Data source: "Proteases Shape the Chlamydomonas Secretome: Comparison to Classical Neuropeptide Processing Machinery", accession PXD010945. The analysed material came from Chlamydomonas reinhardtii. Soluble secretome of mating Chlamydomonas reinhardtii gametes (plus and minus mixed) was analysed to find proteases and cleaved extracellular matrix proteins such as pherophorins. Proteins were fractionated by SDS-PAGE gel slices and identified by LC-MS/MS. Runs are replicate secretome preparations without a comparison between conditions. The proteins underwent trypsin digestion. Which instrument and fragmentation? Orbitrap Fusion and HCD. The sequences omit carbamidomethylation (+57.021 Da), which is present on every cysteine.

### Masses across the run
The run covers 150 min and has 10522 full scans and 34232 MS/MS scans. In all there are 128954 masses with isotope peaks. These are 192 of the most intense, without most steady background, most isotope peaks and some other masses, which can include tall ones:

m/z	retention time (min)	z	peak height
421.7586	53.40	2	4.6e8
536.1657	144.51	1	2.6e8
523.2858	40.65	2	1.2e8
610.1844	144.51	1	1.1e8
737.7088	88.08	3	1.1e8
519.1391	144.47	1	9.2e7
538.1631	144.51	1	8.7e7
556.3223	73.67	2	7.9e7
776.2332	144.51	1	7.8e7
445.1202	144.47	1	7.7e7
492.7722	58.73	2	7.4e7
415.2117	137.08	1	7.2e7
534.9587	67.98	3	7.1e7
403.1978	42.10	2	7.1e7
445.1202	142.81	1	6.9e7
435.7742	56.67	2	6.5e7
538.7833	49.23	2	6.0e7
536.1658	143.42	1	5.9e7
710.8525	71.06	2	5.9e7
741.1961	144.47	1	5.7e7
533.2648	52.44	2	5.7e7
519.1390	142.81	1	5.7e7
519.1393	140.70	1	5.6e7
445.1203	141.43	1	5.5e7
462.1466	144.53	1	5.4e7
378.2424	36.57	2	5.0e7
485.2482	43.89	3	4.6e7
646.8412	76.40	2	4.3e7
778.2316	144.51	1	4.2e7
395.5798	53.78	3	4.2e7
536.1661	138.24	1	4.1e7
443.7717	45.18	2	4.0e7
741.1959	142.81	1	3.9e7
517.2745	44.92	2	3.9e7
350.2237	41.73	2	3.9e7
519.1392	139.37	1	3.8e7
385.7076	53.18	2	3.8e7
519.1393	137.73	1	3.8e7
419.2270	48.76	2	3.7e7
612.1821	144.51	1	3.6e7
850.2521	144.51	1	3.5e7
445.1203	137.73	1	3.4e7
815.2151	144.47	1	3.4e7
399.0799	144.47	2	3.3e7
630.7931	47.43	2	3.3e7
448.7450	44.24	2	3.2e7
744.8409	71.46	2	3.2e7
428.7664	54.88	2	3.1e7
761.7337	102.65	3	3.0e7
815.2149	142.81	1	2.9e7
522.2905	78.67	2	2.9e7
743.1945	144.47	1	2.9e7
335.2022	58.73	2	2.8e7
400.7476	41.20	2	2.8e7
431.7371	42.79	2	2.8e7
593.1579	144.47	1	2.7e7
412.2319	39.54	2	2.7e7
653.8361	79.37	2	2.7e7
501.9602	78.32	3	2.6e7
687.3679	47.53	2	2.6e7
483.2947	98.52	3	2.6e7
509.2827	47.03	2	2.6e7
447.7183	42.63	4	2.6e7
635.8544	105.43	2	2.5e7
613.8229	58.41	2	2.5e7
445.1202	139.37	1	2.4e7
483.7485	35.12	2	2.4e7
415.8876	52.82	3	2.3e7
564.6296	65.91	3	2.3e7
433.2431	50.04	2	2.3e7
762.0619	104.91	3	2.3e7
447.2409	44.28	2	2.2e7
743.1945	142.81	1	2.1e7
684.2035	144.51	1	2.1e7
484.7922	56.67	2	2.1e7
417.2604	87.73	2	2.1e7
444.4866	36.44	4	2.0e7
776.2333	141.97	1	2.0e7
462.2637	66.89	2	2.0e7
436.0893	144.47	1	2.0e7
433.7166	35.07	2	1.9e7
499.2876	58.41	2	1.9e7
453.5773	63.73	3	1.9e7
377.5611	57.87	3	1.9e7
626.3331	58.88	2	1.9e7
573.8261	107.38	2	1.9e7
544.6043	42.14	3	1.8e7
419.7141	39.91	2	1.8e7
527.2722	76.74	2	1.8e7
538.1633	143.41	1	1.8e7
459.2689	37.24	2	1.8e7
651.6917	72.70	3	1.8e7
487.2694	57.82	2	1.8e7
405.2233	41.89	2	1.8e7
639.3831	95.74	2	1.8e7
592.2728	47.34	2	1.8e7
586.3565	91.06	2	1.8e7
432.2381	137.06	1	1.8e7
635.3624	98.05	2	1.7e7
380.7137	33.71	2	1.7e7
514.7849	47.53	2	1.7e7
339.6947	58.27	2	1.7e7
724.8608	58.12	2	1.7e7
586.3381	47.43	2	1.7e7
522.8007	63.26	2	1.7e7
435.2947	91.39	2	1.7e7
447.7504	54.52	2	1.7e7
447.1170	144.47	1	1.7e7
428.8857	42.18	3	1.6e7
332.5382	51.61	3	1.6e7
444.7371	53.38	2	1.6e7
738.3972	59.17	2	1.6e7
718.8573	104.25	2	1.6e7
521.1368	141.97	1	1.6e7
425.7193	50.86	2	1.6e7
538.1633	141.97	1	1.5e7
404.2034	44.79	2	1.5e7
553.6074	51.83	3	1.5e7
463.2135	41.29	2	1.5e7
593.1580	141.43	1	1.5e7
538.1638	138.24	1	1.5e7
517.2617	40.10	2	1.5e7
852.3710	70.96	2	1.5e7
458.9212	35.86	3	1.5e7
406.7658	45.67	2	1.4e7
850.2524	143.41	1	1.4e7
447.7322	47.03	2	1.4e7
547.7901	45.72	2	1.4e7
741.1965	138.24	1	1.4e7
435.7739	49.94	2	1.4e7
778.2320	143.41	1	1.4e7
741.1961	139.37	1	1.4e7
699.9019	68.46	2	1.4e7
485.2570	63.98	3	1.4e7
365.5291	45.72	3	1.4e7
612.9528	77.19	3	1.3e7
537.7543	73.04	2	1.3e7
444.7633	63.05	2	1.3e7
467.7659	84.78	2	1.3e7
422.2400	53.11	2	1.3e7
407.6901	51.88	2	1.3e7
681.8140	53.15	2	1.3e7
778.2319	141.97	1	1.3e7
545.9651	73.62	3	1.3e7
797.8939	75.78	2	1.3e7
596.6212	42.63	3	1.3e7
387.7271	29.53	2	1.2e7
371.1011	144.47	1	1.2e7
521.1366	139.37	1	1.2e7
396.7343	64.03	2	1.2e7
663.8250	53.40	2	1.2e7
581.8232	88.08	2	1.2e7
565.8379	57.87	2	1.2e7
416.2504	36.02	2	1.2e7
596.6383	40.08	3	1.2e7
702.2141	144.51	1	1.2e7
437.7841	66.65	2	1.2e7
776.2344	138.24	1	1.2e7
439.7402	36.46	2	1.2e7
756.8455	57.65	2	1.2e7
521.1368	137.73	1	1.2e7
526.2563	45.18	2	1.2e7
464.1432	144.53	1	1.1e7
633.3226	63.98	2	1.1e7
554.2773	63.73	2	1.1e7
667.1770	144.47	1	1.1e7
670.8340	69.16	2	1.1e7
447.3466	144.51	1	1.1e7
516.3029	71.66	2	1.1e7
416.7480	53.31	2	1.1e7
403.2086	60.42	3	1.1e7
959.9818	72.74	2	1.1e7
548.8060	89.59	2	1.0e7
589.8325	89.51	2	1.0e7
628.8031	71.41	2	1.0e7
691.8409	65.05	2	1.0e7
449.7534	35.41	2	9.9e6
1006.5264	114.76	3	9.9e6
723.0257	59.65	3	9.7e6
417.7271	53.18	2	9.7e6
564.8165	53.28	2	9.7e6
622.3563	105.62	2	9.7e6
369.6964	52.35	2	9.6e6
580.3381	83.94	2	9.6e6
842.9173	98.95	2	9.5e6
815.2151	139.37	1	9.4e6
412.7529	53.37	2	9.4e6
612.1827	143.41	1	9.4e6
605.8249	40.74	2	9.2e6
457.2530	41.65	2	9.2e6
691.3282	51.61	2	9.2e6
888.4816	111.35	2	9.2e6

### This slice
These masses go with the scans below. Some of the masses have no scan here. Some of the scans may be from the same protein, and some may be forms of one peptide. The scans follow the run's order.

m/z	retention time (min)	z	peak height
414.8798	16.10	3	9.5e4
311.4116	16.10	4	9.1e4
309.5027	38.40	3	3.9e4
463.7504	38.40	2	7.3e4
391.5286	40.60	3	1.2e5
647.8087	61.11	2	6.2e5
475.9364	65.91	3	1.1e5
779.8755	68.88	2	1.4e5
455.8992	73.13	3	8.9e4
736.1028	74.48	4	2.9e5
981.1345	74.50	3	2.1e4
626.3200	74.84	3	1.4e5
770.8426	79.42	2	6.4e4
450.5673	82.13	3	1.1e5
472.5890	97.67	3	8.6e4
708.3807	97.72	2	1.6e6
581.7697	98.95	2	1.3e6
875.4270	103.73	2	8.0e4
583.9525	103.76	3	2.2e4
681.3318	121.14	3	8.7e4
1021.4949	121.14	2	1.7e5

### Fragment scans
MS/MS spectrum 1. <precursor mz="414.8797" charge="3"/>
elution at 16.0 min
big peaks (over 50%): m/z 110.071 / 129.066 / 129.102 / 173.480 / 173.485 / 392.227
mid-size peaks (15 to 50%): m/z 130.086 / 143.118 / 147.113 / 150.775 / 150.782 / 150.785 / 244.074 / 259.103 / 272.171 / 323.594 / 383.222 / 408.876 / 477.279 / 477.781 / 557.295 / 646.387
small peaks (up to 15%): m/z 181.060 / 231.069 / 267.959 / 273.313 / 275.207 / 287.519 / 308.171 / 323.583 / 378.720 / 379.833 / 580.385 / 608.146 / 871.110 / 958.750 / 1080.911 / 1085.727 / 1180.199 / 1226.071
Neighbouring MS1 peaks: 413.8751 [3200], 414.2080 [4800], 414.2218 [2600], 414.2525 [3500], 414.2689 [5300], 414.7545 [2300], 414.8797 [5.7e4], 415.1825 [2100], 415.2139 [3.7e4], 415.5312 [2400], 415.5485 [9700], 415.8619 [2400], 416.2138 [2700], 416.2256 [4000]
Suggested sequence: ECGLHSGNIKK
Chance of being right: 0.99
Ions assigned: 110.071 [imm H]; 129.102 [y1-H2O]; 130.086 [y1-NH3]; 147.113 [y1]; 259.103 [SGN internal]; 275.207 [y2]; 308.171 [GLH internal]; 383.222 [y7-H2O^2]; 392.227 [y7^2]; 408.876 [parent-H2O^3]; 477.279 [y9^2]; 477.781 [y9^2 isotope]; 557.295 [y10^2]; 646.387 [y6]

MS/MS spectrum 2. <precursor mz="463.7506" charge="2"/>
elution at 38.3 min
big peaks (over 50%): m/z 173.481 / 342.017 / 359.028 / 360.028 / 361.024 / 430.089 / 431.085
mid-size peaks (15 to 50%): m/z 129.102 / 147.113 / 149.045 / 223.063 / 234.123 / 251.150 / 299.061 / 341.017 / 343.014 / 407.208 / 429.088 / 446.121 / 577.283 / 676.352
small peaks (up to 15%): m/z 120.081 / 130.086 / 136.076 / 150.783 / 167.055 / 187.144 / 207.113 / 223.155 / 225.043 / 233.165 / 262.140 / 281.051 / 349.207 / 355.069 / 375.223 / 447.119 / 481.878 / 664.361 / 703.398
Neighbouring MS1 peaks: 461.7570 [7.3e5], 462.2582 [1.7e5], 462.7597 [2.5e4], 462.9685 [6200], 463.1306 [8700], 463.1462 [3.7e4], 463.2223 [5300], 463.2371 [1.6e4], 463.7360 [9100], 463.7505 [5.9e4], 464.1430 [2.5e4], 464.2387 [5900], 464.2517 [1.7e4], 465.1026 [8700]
Suggested sequence: LHVSDLDK
Chance of being right: 0.99
Ions assigned: 129.102 [y1-H2O]; 130.086 [y1-NH3]; 147.113 [y1]; 223.155 [a2]; 251.150 [b2]; 262.140 [y2]; 375.223 [y3]; 407.208 [y7^2]; 577.283 [y5]; 676.352 [y6]

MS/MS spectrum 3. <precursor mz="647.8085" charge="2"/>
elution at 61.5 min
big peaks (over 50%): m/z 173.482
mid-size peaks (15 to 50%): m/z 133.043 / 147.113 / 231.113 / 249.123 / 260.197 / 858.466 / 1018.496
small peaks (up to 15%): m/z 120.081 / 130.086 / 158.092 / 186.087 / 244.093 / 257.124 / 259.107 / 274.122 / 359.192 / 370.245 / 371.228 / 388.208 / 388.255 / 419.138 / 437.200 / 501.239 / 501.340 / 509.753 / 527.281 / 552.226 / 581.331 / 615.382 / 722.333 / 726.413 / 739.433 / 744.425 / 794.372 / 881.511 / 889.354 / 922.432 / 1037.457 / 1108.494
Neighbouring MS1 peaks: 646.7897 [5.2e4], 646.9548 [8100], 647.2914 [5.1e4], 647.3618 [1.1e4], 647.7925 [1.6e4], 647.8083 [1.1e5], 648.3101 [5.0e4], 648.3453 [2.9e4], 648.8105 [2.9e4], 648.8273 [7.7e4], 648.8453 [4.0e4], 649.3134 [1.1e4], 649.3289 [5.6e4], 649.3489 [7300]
Suggested sequence: EFCNENLQLK
Chance of being right: 0.99
Ions assigned: 120.081 [imm F]; 130.086 [y1-NH3]; 133.043 [imm C(cam)]; 147.113 [y1]; 244.093 [NE internal]; 249.123 [a2]; 259.107 [b2-H2O]; 260.197 [y2]; 370.245 [y3-H2O]; 371.228 [y3-NH3]; 388.255 [y3]; 419.138 [b3-H2O]; 501.239 [y8-NH3^2]; 501.340 [y4]; 509.753 [y8^2]; 615.382 [y5]; 726.413 [y6-H2O]; 744.425 [y6]; 858.466 [y7]; 889.354 [b7-H2O]; 1018.496 [y8]
Likely also present: EAVDAAVIPAPDK [z=2] - 359.192 [y3]; 527.281 [y5]; 739.433 [y7]; 881.511 [y9]

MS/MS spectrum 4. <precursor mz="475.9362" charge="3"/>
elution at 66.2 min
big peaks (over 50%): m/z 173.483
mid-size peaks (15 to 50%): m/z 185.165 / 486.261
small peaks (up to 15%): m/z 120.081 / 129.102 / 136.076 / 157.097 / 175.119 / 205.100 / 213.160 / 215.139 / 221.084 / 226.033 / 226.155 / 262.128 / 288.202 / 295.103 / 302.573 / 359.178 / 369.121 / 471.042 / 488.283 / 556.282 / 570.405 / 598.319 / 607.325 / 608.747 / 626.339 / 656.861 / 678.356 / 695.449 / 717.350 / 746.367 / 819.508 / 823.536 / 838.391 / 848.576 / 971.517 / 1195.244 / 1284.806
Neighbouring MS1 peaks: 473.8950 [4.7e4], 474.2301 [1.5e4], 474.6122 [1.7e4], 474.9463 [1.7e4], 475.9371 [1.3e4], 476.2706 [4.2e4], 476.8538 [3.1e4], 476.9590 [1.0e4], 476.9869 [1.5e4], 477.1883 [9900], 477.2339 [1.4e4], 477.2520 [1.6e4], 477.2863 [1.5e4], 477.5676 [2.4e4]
Suggested sequence: LVELPKEEALER
Chance of being right: 0.99
Ions assigned: 175.119 [y1]; 185.165 [a2]; 213.160 [b2]; 486.261 [y8^2]; 488.283 [y4]; 598.319 [y10-H2O^2]; 607.325 [y10^2]; 626.339 [b11^2]; 656.861 [y11^2]; 746.367 [y6]; 971.517 [y8]

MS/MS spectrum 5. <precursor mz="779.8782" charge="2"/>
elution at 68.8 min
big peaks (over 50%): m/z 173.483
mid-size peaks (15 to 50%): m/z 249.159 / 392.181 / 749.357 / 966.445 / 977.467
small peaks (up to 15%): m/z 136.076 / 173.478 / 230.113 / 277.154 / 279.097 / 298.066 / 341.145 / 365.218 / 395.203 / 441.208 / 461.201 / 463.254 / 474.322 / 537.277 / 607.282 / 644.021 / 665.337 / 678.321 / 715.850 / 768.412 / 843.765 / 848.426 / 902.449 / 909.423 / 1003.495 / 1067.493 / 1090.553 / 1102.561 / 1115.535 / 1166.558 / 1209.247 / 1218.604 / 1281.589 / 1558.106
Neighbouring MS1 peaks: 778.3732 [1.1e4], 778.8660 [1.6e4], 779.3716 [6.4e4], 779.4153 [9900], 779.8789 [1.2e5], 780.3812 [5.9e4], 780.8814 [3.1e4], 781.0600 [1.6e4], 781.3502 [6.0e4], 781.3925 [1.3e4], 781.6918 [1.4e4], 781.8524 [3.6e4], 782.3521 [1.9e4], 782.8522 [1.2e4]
Suggested sequence: AGPDGALEVAAPDGYR
Chance of being right: 0.99
Ions assigned: 136.076 [imm Y]; 341.145 [b4]; 395.203 [y3]; 607.282 [y5]; 678.321 [y6]; 715.850 [y14^2]; 749.357 [y7]; 848.426 [y8]; 977.467 [y9]; 1090.553 [y10]; 1218.604 [y12]

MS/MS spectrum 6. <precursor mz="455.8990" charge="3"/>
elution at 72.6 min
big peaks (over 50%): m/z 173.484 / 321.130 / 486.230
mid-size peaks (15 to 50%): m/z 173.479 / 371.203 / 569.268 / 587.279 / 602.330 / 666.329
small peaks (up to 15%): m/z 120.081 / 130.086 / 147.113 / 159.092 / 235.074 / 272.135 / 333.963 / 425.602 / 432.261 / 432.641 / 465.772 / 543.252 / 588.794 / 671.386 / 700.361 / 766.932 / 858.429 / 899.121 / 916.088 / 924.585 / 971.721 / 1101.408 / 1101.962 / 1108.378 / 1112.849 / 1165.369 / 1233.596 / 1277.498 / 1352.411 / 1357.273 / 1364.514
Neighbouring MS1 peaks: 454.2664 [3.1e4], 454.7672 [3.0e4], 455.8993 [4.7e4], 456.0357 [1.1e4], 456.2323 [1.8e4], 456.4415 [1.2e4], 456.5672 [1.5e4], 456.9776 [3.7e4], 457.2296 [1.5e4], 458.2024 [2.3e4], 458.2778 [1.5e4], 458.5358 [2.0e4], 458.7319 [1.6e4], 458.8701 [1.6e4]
Suggested sequence: RDVDTLSM(+15.99)WVK
Chance of being right: 0.99
Ions assigned: 130.086 [y1-NH3]; 147.113 [y1]; 159.092 [imm W]; 272.135 [b2]; 371.203 [b3]; 432.261 [y3]; 486.230 [b4]; 569.268 [b5-H2O]; 587.279 [b5]; 602.330 [y5-CH4SO]; 666.329 [y5]; 700.361 [b6]

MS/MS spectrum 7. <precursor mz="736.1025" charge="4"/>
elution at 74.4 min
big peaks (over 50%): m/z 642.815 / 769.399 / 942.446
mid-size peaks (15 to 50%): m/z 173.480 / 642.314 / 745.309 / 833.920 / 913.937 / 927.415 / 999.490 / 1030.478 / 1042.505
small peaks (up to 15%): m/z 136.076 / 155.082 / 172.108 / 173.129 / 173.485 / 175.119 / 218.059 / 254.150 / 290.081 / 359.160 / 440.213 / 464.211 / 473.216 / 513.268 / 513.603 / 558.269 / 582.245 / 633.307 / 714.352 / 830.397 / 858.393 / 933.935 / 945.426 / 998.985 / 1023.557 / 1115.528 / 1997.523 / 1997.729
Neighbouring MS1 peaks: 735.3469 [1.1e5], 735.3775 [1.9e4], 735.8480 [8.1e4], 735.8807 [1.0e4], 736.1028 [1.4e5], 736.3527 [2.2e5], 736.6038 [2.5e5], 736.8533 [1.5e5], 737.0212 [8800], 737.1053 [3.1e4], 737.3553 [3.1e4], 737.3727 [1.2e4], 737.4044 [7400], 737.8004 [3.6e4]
Suggested sequence: LHNCGYISIGCEPCTRPVLPNQAER
Chance of being right: 0.90
Ions assigned: 136.076 [imm Y]; 175.119 [y1]; 218.059 [CG internal]; 290.081 [CE internal]; 464.211 [b8-H2O^2]; 473.216 [b8^2]; 513.268 [y13^3]; 513.603 [y13^3 isotope]; 558.269 [b10^2]; 582.245 [b5]; 714.352 [y6]; 745.309 [b6]; 769.399 [y13^2]; 830.397 [a7]; 833.920 [y14^2]; 858.393 [b7]; 913.937 [y15^2]; 927.415 [b8-H2O]; 933.935 [y16-NH3^2]; 942.446 [y16^2]; 945.426 [b8]; 998.985 [y17^2]; 999.490 [y17^2 isotope]; 1023.557 [y9]; 1042.505 [y18^2]; 1115.528 [b10]

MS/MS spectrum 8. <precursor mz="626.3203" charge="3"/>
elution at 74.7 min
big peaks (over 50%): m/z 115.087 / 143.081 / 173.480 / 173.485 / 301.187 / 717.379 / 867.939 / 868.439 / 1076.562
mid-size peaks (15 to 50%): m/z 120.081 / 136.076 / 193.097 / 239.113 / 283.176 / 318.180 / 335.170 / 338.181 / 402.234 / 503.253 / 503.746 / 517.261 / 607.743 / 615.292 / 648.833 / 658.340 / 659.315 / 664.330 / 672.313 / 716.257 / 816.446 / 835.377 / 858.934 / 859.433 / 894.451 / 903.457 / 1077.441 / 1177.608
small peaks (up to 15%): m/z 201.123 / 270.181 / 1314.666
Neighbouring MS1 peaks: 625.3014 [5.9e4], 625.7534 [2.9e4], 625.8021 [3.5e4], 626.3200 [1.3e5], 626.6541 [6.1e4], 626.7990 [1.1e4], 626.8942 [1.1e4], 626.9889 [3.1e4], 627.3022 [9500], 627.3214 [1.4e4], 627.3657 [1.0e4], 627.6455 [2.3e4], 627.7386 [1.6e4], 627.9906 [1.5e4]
Suggested sequence: AAGYTVHTPYVSLDTPGK
Chance of being right: 0.99
Ions assigned: 115.087 [a2]; 136.076 [imm Y]; 143.081 [b2]; 201.123 [TV internal]; 239.113 [HT internal]; 283.176 [y3-H2O]; 301.187 [y3]; 338.181 [TVH internal]; 402.234 [y4]; 517.261 [y5]; 648.833 [y12-H2O^2]; 717.379 [y7]; 816.446 [y8]; 858.934 [y16-H2O^2]; 859.433 [y16-NH3^2]; 867.939 [y16^2]; 868.439 [y16^2 isotope]; 894.451 [y17-H2O^2]; 903.457 [y17^2]; 1076.562 [y10]; 1177.608 [y11]; 1314.666 [y12]

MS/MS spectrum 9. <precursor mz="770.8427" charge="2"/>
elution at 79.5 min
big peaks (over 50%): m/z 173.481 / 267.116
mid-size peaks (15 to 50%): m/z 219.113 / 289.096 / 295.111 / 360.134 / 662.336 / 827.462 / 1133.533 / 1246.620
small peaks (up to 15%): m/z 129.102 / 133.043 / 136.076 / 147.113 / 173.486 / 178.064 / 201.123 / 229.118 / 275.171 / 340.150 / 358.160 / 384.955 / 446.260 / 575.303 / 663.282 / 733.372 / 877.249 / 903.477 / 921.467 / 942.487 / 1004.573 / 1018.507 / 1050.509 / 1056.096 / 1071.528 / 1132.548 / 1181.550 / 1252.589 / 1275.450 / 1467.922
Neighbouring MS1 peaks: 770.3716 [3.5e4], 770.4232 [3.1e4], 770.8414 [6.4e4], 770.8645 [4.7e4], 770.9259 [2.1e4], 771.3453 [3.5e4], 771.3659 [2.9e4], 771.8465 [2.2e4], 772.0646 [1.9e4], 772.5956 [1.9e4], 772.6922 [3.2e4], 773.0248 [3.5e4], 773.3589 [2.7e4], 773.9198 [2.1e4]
Suggested sequence: CQAMEANFEELAK
Chance of being right: 0.90
Ions assigned: 129.102 [y1-H2O]; 133.043 [a1]; 147.113 [y1]; 201.123 [y2-NH3]; 289.096 [b2]; 360.134 [b3]; 921.467 [y8]; 1050.509 [y9]; 1181.550 [y10]; 1252.589 [y11]

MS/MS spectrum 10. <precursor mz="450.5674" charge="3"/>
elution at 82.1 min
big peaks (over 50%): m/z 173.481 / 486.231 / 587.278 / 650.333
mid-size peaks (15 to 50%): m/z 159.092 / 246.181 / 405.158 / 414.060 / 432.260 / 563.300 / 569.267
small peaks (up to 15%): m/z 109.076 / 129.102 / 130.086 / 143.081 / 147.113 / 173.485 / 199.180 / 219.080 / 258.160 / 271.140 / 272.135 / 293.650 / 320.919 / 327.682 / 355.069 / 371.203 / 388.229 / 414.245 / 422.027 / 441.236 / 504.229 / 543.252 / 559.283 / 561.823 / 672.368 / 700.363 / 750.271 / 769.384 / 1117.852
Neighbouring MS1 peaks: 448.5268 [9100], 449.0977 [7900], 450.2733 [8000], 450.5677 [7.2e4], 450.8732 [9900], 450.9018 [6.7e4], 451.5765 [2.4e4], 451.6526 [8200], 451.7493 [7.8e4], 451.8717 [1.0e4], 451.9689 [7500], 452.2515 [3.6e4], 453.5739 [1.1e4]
Compared with scan 6, the neutral mass is about 15.99 Da lighter. Shared peaks include that scan's b2, b3, b4, b5, b6, y1 and y3. Moved by the same mass: that scan's y5 to 650.333.
Suggested sequence: RDVDTLSMWVK
Chance of being right: 0.99
Ions assigned: 129.102 [y1-H2O]; 130.086 [y1-NH3]; 147.113 [y1]; 159.092 [imm W]; 219.080 [SM internal]; 246.181 [y2]; 272.135 [b2]; 371.203 [b3]; 405.158 [SMW internal]; 432.260 [y3]; 486.231 [b4]; 504.229 [SMWV internal]; 559.283 [a5]; 563.300 [y4]; 569.267 [b5-H2O]; 587.278 [b5]; 650.333 [y5]; 672.368 [a6]; 700.363 [b6]; 769.384 [b7-H2O]

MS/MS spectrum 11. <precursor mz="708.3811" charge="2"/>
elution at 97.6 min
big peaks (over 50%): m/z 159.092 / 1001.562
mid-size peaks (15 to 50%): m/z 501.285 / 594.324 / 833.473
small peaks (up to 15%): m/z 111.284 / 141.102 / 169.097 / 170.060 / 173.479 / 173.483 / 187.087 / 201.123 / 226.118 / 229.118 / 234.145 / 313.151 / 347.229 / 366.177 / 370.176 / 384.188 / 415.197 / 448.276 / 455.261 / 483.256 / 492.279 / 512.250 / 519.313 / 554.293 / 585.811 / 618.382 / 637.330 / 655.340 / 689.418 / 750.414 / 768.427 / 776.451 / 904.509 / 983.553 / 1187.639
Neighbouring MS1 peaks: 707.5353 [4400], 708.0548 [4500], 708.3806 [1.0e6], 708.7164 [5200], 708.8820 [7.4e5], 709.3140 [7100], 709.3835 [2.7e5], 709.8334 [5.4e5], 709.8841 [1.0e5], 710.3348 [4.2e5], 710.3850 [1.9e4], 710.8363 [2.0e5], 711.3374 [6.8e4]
Suggested sequence: DLWPAGSAVATLSK
Chance of being right: 0.99
Ions assigned: 141.102 [PA-CO internal]; 159.092 [imm W]; 169.097 [PA internal]; 201.123 [a2]; 226.118 [PAG internal]; 229.118 [b2]; 234.145 [y2]; 313.151 [PAGS internal]; 347.229 [y3]; 384.188 [PAGSA internal]; 415.197 [b3]; 448.276 [y4]; 483.256 [PAGSAV internal]; 492.279 [y11-H2O^2]; 501.285 [y11^2]; 512.250 [b4]; 519.313 [y5]; 585.811 [y12-NH3^2]; 594.324 [y12^2]; 618.382 [y6]; 689.418 [y7]; 776.451 [y8]; 833.473 [y9]; 904.509 [y10]; 983.553 [y11-H2O]; 1001.562 [y11]; 1187.639 [y12]

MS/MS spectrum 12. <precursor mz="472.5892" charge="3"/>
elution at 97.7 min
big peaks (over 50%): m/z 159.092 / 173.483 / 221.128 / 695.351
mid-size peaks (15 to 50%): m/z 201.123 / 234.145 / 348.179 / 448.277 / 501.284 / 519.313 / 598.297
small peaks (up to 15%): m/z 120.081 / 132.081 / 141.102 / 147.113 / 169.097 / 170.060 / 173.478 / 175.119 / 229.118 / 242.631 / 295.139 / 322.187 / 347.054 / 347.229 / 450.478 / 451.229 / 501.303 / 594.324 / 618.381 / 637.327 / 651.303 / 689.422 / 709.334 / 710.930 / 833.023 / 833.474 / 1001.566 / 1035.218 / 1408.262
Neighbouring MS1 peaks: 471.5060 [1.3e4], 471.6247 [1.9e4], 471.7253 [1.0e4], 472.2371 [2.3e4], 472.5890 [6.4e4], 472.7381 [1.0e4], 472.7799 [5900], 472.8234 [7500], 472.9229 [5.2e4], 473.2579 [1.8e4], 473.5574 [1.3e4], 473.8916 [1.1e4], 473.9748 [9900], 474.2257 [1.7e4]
Same neutral mass as scan 11, at another charge and at about the same time. Recurring here: scan 11's y4, y5, y6, y7, y9, y11, y11^2 and y12^2.
Suggested sequence: DLWPAGSAVATLSK
Chance of being right: 0.99
Ions assigned: 147.113 [y1]; 159.092 [imm W]; 201.123 [a2]; 229.118 [b2]; 234.145 [y2]; 347.229 [y3]; 448.277 [y4]; 501.284 [y11^2]; 501.303 [y5-H2O]; 519.313 [y5]; 594.324 [y12^2]; 618.381 [y6]; 689.422 [y7]; 709.334 [b7-H2O]; 833.474 [y9]; 1001.566 [y11]

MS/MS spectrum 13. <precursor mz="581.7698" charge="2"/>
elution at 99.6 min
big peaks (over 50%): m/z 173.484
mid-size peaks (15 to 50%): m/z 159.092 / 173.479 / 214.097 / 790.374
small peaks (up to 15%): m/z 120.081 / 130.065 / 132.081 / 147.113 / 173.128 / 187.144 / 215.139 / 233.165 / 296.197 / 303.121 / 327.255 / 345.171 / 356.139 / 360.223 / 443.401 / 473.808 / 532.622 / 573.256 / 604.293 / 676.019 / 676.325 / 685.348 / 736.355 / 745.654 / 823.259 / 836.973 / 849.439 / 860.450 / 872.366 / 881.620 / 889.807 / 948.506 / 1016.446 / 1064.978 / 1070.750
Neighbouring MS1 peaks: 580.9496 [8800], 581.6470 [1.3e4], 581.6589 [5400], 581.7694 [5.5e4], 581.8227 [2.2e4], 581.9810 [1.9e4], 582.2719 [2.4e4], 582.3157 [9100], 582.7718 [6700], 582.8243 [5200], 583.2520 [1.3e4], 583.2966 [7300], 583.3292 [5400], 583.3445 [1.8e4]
Suggested sequence: WWWEDAAAK
Chance of being right: 0.99
Ions assigned: 147.113 [y1]; 159.092 [imm W]; 345.171 [a2]; 360.223 [y4]; 573.256 [parent-NH3^2]; 604.293 [y6]; 790.374 [y7]

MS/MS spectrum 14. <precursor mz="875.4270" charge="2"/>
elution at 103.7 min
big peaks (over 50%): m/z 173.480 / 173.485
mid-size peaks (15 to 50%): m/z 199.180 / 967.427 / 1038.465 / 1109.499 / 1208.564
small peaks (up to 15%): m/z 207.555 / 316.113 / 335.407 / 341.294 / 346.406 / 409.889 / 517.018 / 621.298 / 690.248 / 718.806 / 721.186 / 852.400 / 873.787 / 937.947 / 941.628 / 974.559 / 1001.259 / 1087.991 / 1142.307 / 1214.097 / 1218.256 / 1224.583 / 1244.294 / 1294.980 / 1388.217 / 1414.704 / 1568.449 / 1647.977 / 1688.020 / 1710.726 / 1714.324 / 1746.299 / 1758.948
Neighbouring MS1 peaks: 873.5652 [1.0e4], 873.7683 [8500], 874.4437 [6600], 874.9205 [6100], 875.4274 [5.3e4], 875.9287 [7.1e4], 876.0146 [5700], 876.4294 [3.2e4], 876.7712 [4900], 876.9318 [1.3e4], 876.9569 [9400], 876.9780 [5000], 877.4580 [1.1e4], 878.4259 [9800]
Suggested sequence: LLDEAVAADDSAAWFR
Chance of being right: 0.90
Ions assigned: 199.180 [a2]; 316.113 [DEA internal]; 852.400 [y7]; 967.427 [y8]; 1038.465 [y9]; 1109.499 [y10]; 1208.564 [y11]; 1224.583 [b13-H2O]

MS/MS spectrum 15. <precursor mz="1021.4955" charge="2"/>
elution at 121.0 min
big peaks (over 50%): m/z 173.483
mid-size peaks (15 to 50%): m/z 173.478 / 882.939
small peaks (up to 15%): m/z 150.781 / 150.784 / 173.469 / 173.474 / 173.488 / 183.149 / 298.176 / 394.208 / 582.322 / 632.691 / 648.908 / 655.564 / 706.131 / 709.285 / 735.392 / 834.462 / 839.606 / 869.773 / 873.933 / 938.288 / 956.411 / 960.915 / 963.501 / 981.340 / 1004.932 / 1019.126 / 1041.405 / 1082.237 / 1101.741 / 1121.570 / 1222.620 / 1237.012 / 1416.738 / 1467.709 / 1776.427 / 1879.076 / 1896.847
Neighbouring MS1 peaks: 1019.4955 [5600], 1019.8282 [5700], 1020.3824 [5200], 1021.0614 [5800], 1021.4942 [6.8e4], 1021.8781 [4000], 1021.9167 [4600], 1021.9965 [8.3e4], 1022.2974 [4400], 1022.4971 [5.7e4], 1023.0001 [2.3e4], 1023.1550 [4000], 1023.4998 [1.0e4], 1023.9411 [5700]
Suggested sequence: YNPLSNMTSAEVWNFLR
Chance of being right: 0.90
Ions assigned: 298.176 [PLS internal]; 735.392 [y5]; 834.462 [y6]; 873.933 [y15-H2O^2]; 882.939 [y15^2]; 963.501 [y7]; 1121.570 [y9]; 1222.620 [y10]; 1467.709 [y12]

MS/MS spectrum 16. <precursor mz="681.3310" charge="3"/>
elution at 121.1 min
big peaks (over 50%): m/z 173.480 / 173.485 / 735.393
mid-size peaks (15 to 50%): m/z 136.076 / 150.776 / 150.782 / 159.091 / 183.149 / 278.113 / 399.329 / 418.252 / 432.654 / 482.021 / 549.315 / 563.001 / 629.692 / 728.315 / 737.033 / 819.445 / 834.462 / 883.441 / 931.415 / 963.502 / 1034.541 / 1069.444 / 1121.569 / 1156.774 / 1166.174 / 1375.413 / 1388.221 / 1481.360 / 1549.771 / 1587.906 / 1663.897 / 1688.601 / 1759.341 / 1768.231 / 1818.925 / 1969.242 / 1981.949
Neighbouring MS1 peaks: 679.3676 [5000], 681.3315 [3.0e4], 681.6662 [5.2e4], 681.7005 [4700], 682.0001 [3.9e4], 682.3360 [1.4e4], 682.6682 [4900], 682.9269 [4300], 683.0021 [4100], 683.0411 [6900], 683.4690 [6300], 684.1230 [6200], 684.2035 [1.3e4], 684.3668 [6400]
Same neutral mass as scan 15, at another charge and at about the same time. Shared peaks include scan 15's y5, y6, y7 and y9.
Suggested sequence: YNPLSNMTSAEVWNFLR
Chance of being right: 0.90
Ions assigned: 136.076 [imm Y]; 159.091 [imm W]; 278.113 [b2]; 549.315 [y4]; 735.393 [y5]; 834.462 [y6]; 963.502 [y7]; 1034.541 [y8]; 1121.569 [y9]

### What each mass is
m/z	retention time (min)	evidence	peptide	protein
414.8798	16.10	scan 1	ECGLHSGNIKK	Uncharacterized protein (A8J6A7)
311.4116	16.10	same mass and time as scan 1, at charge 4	ECGLHSGNIKK	Uncharacterized protein (A8J6A7)
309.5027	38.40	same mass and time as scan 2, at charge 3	LHVSDLDK	VOC domain-containing protein (A0A2K3CP74)
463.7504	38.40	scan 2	LHVSDLDK	VOC domain-containing protein (A0A2K3CP74)
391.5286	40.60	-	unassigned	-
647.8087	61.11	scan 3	EFCNENLQLK	Uncharacterized protein (A8J6A7)
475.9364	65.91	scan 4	LVELPKEEALER	VOC domain-containing protein (A0A2K3CP74)
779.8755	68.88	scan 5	AGPDGALEVAAPDGYR	VOC domain-containing protein (A0A2K3CP74)
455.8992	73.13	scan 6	RDVDTLSM(+15.99)WVK	Uncharacterized protein (A8J6A7)
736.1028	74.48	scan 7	LHNCGYISIGCEPCTRPVLPNQAER	Uncharacterized protein (A8J6A7)
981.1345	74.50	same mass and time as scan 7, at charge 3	LHNCGYISIGCEPCTRPVLPNQAER	Uncharacterized protein (A8J6A7)
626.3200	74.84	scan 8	AAGYTVHTPYVSLDTPGK	VOC domain-containing protein (A0A2K3CP74)
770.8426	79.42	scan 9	CQAMEANFEELAK	Uncharacterized protein (A8J6A7)
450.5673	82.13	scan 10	RDVDTLSMWVK	Uncharacterized protein (A8J6A7)
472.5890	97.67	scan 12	DLWPAGSAVATLSK	Uncharacterized protein (A8J6A7)
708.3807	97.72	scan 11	DLWPAGSAVATLSK	Uncharacterized protein (A8J6A7)
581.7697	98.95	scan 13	WWWEDAAAK	Uncharacterized protein (A8J6A7)
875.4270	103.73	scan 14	LLDEAVAADDSAAWFR	VOC domain-containing protein (A0A2K3CP74)
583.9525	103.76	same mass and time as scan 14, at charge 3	LLDEAVAADDSAAWFR	VOC domain-containing protein (A0A2K3CP74)
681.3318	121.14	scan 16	YNPLSNMTSAEVWNFLR	Uncharacterized protein (A8J6A7)
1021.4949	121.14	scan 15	YNPLSNMTSAEVWNFLR	Uncharacterized protein (A8J6A7)

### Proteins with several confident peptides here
- Scans 1, 3, 6, 7, 9, 10, 11, 12, 13, 15 and 16: 8 peptides of Uncharacterized protein (CHLRE_12g517150v5, A8J6A7). These scans cover residues 210-226, 235-259, 263-282, 295-308, 335-347, 366-375 and 398-408 of its 413 residues.
- Scans 2, 4, 5, 8 and 14: 5 peptides of VOC domain-containing protein (CHLRE_17g704350v5, A0A2K3CP74). These scans cover residues 112-127, 147-154, 188-199, 224-241 and 278-293 of its 307 residues.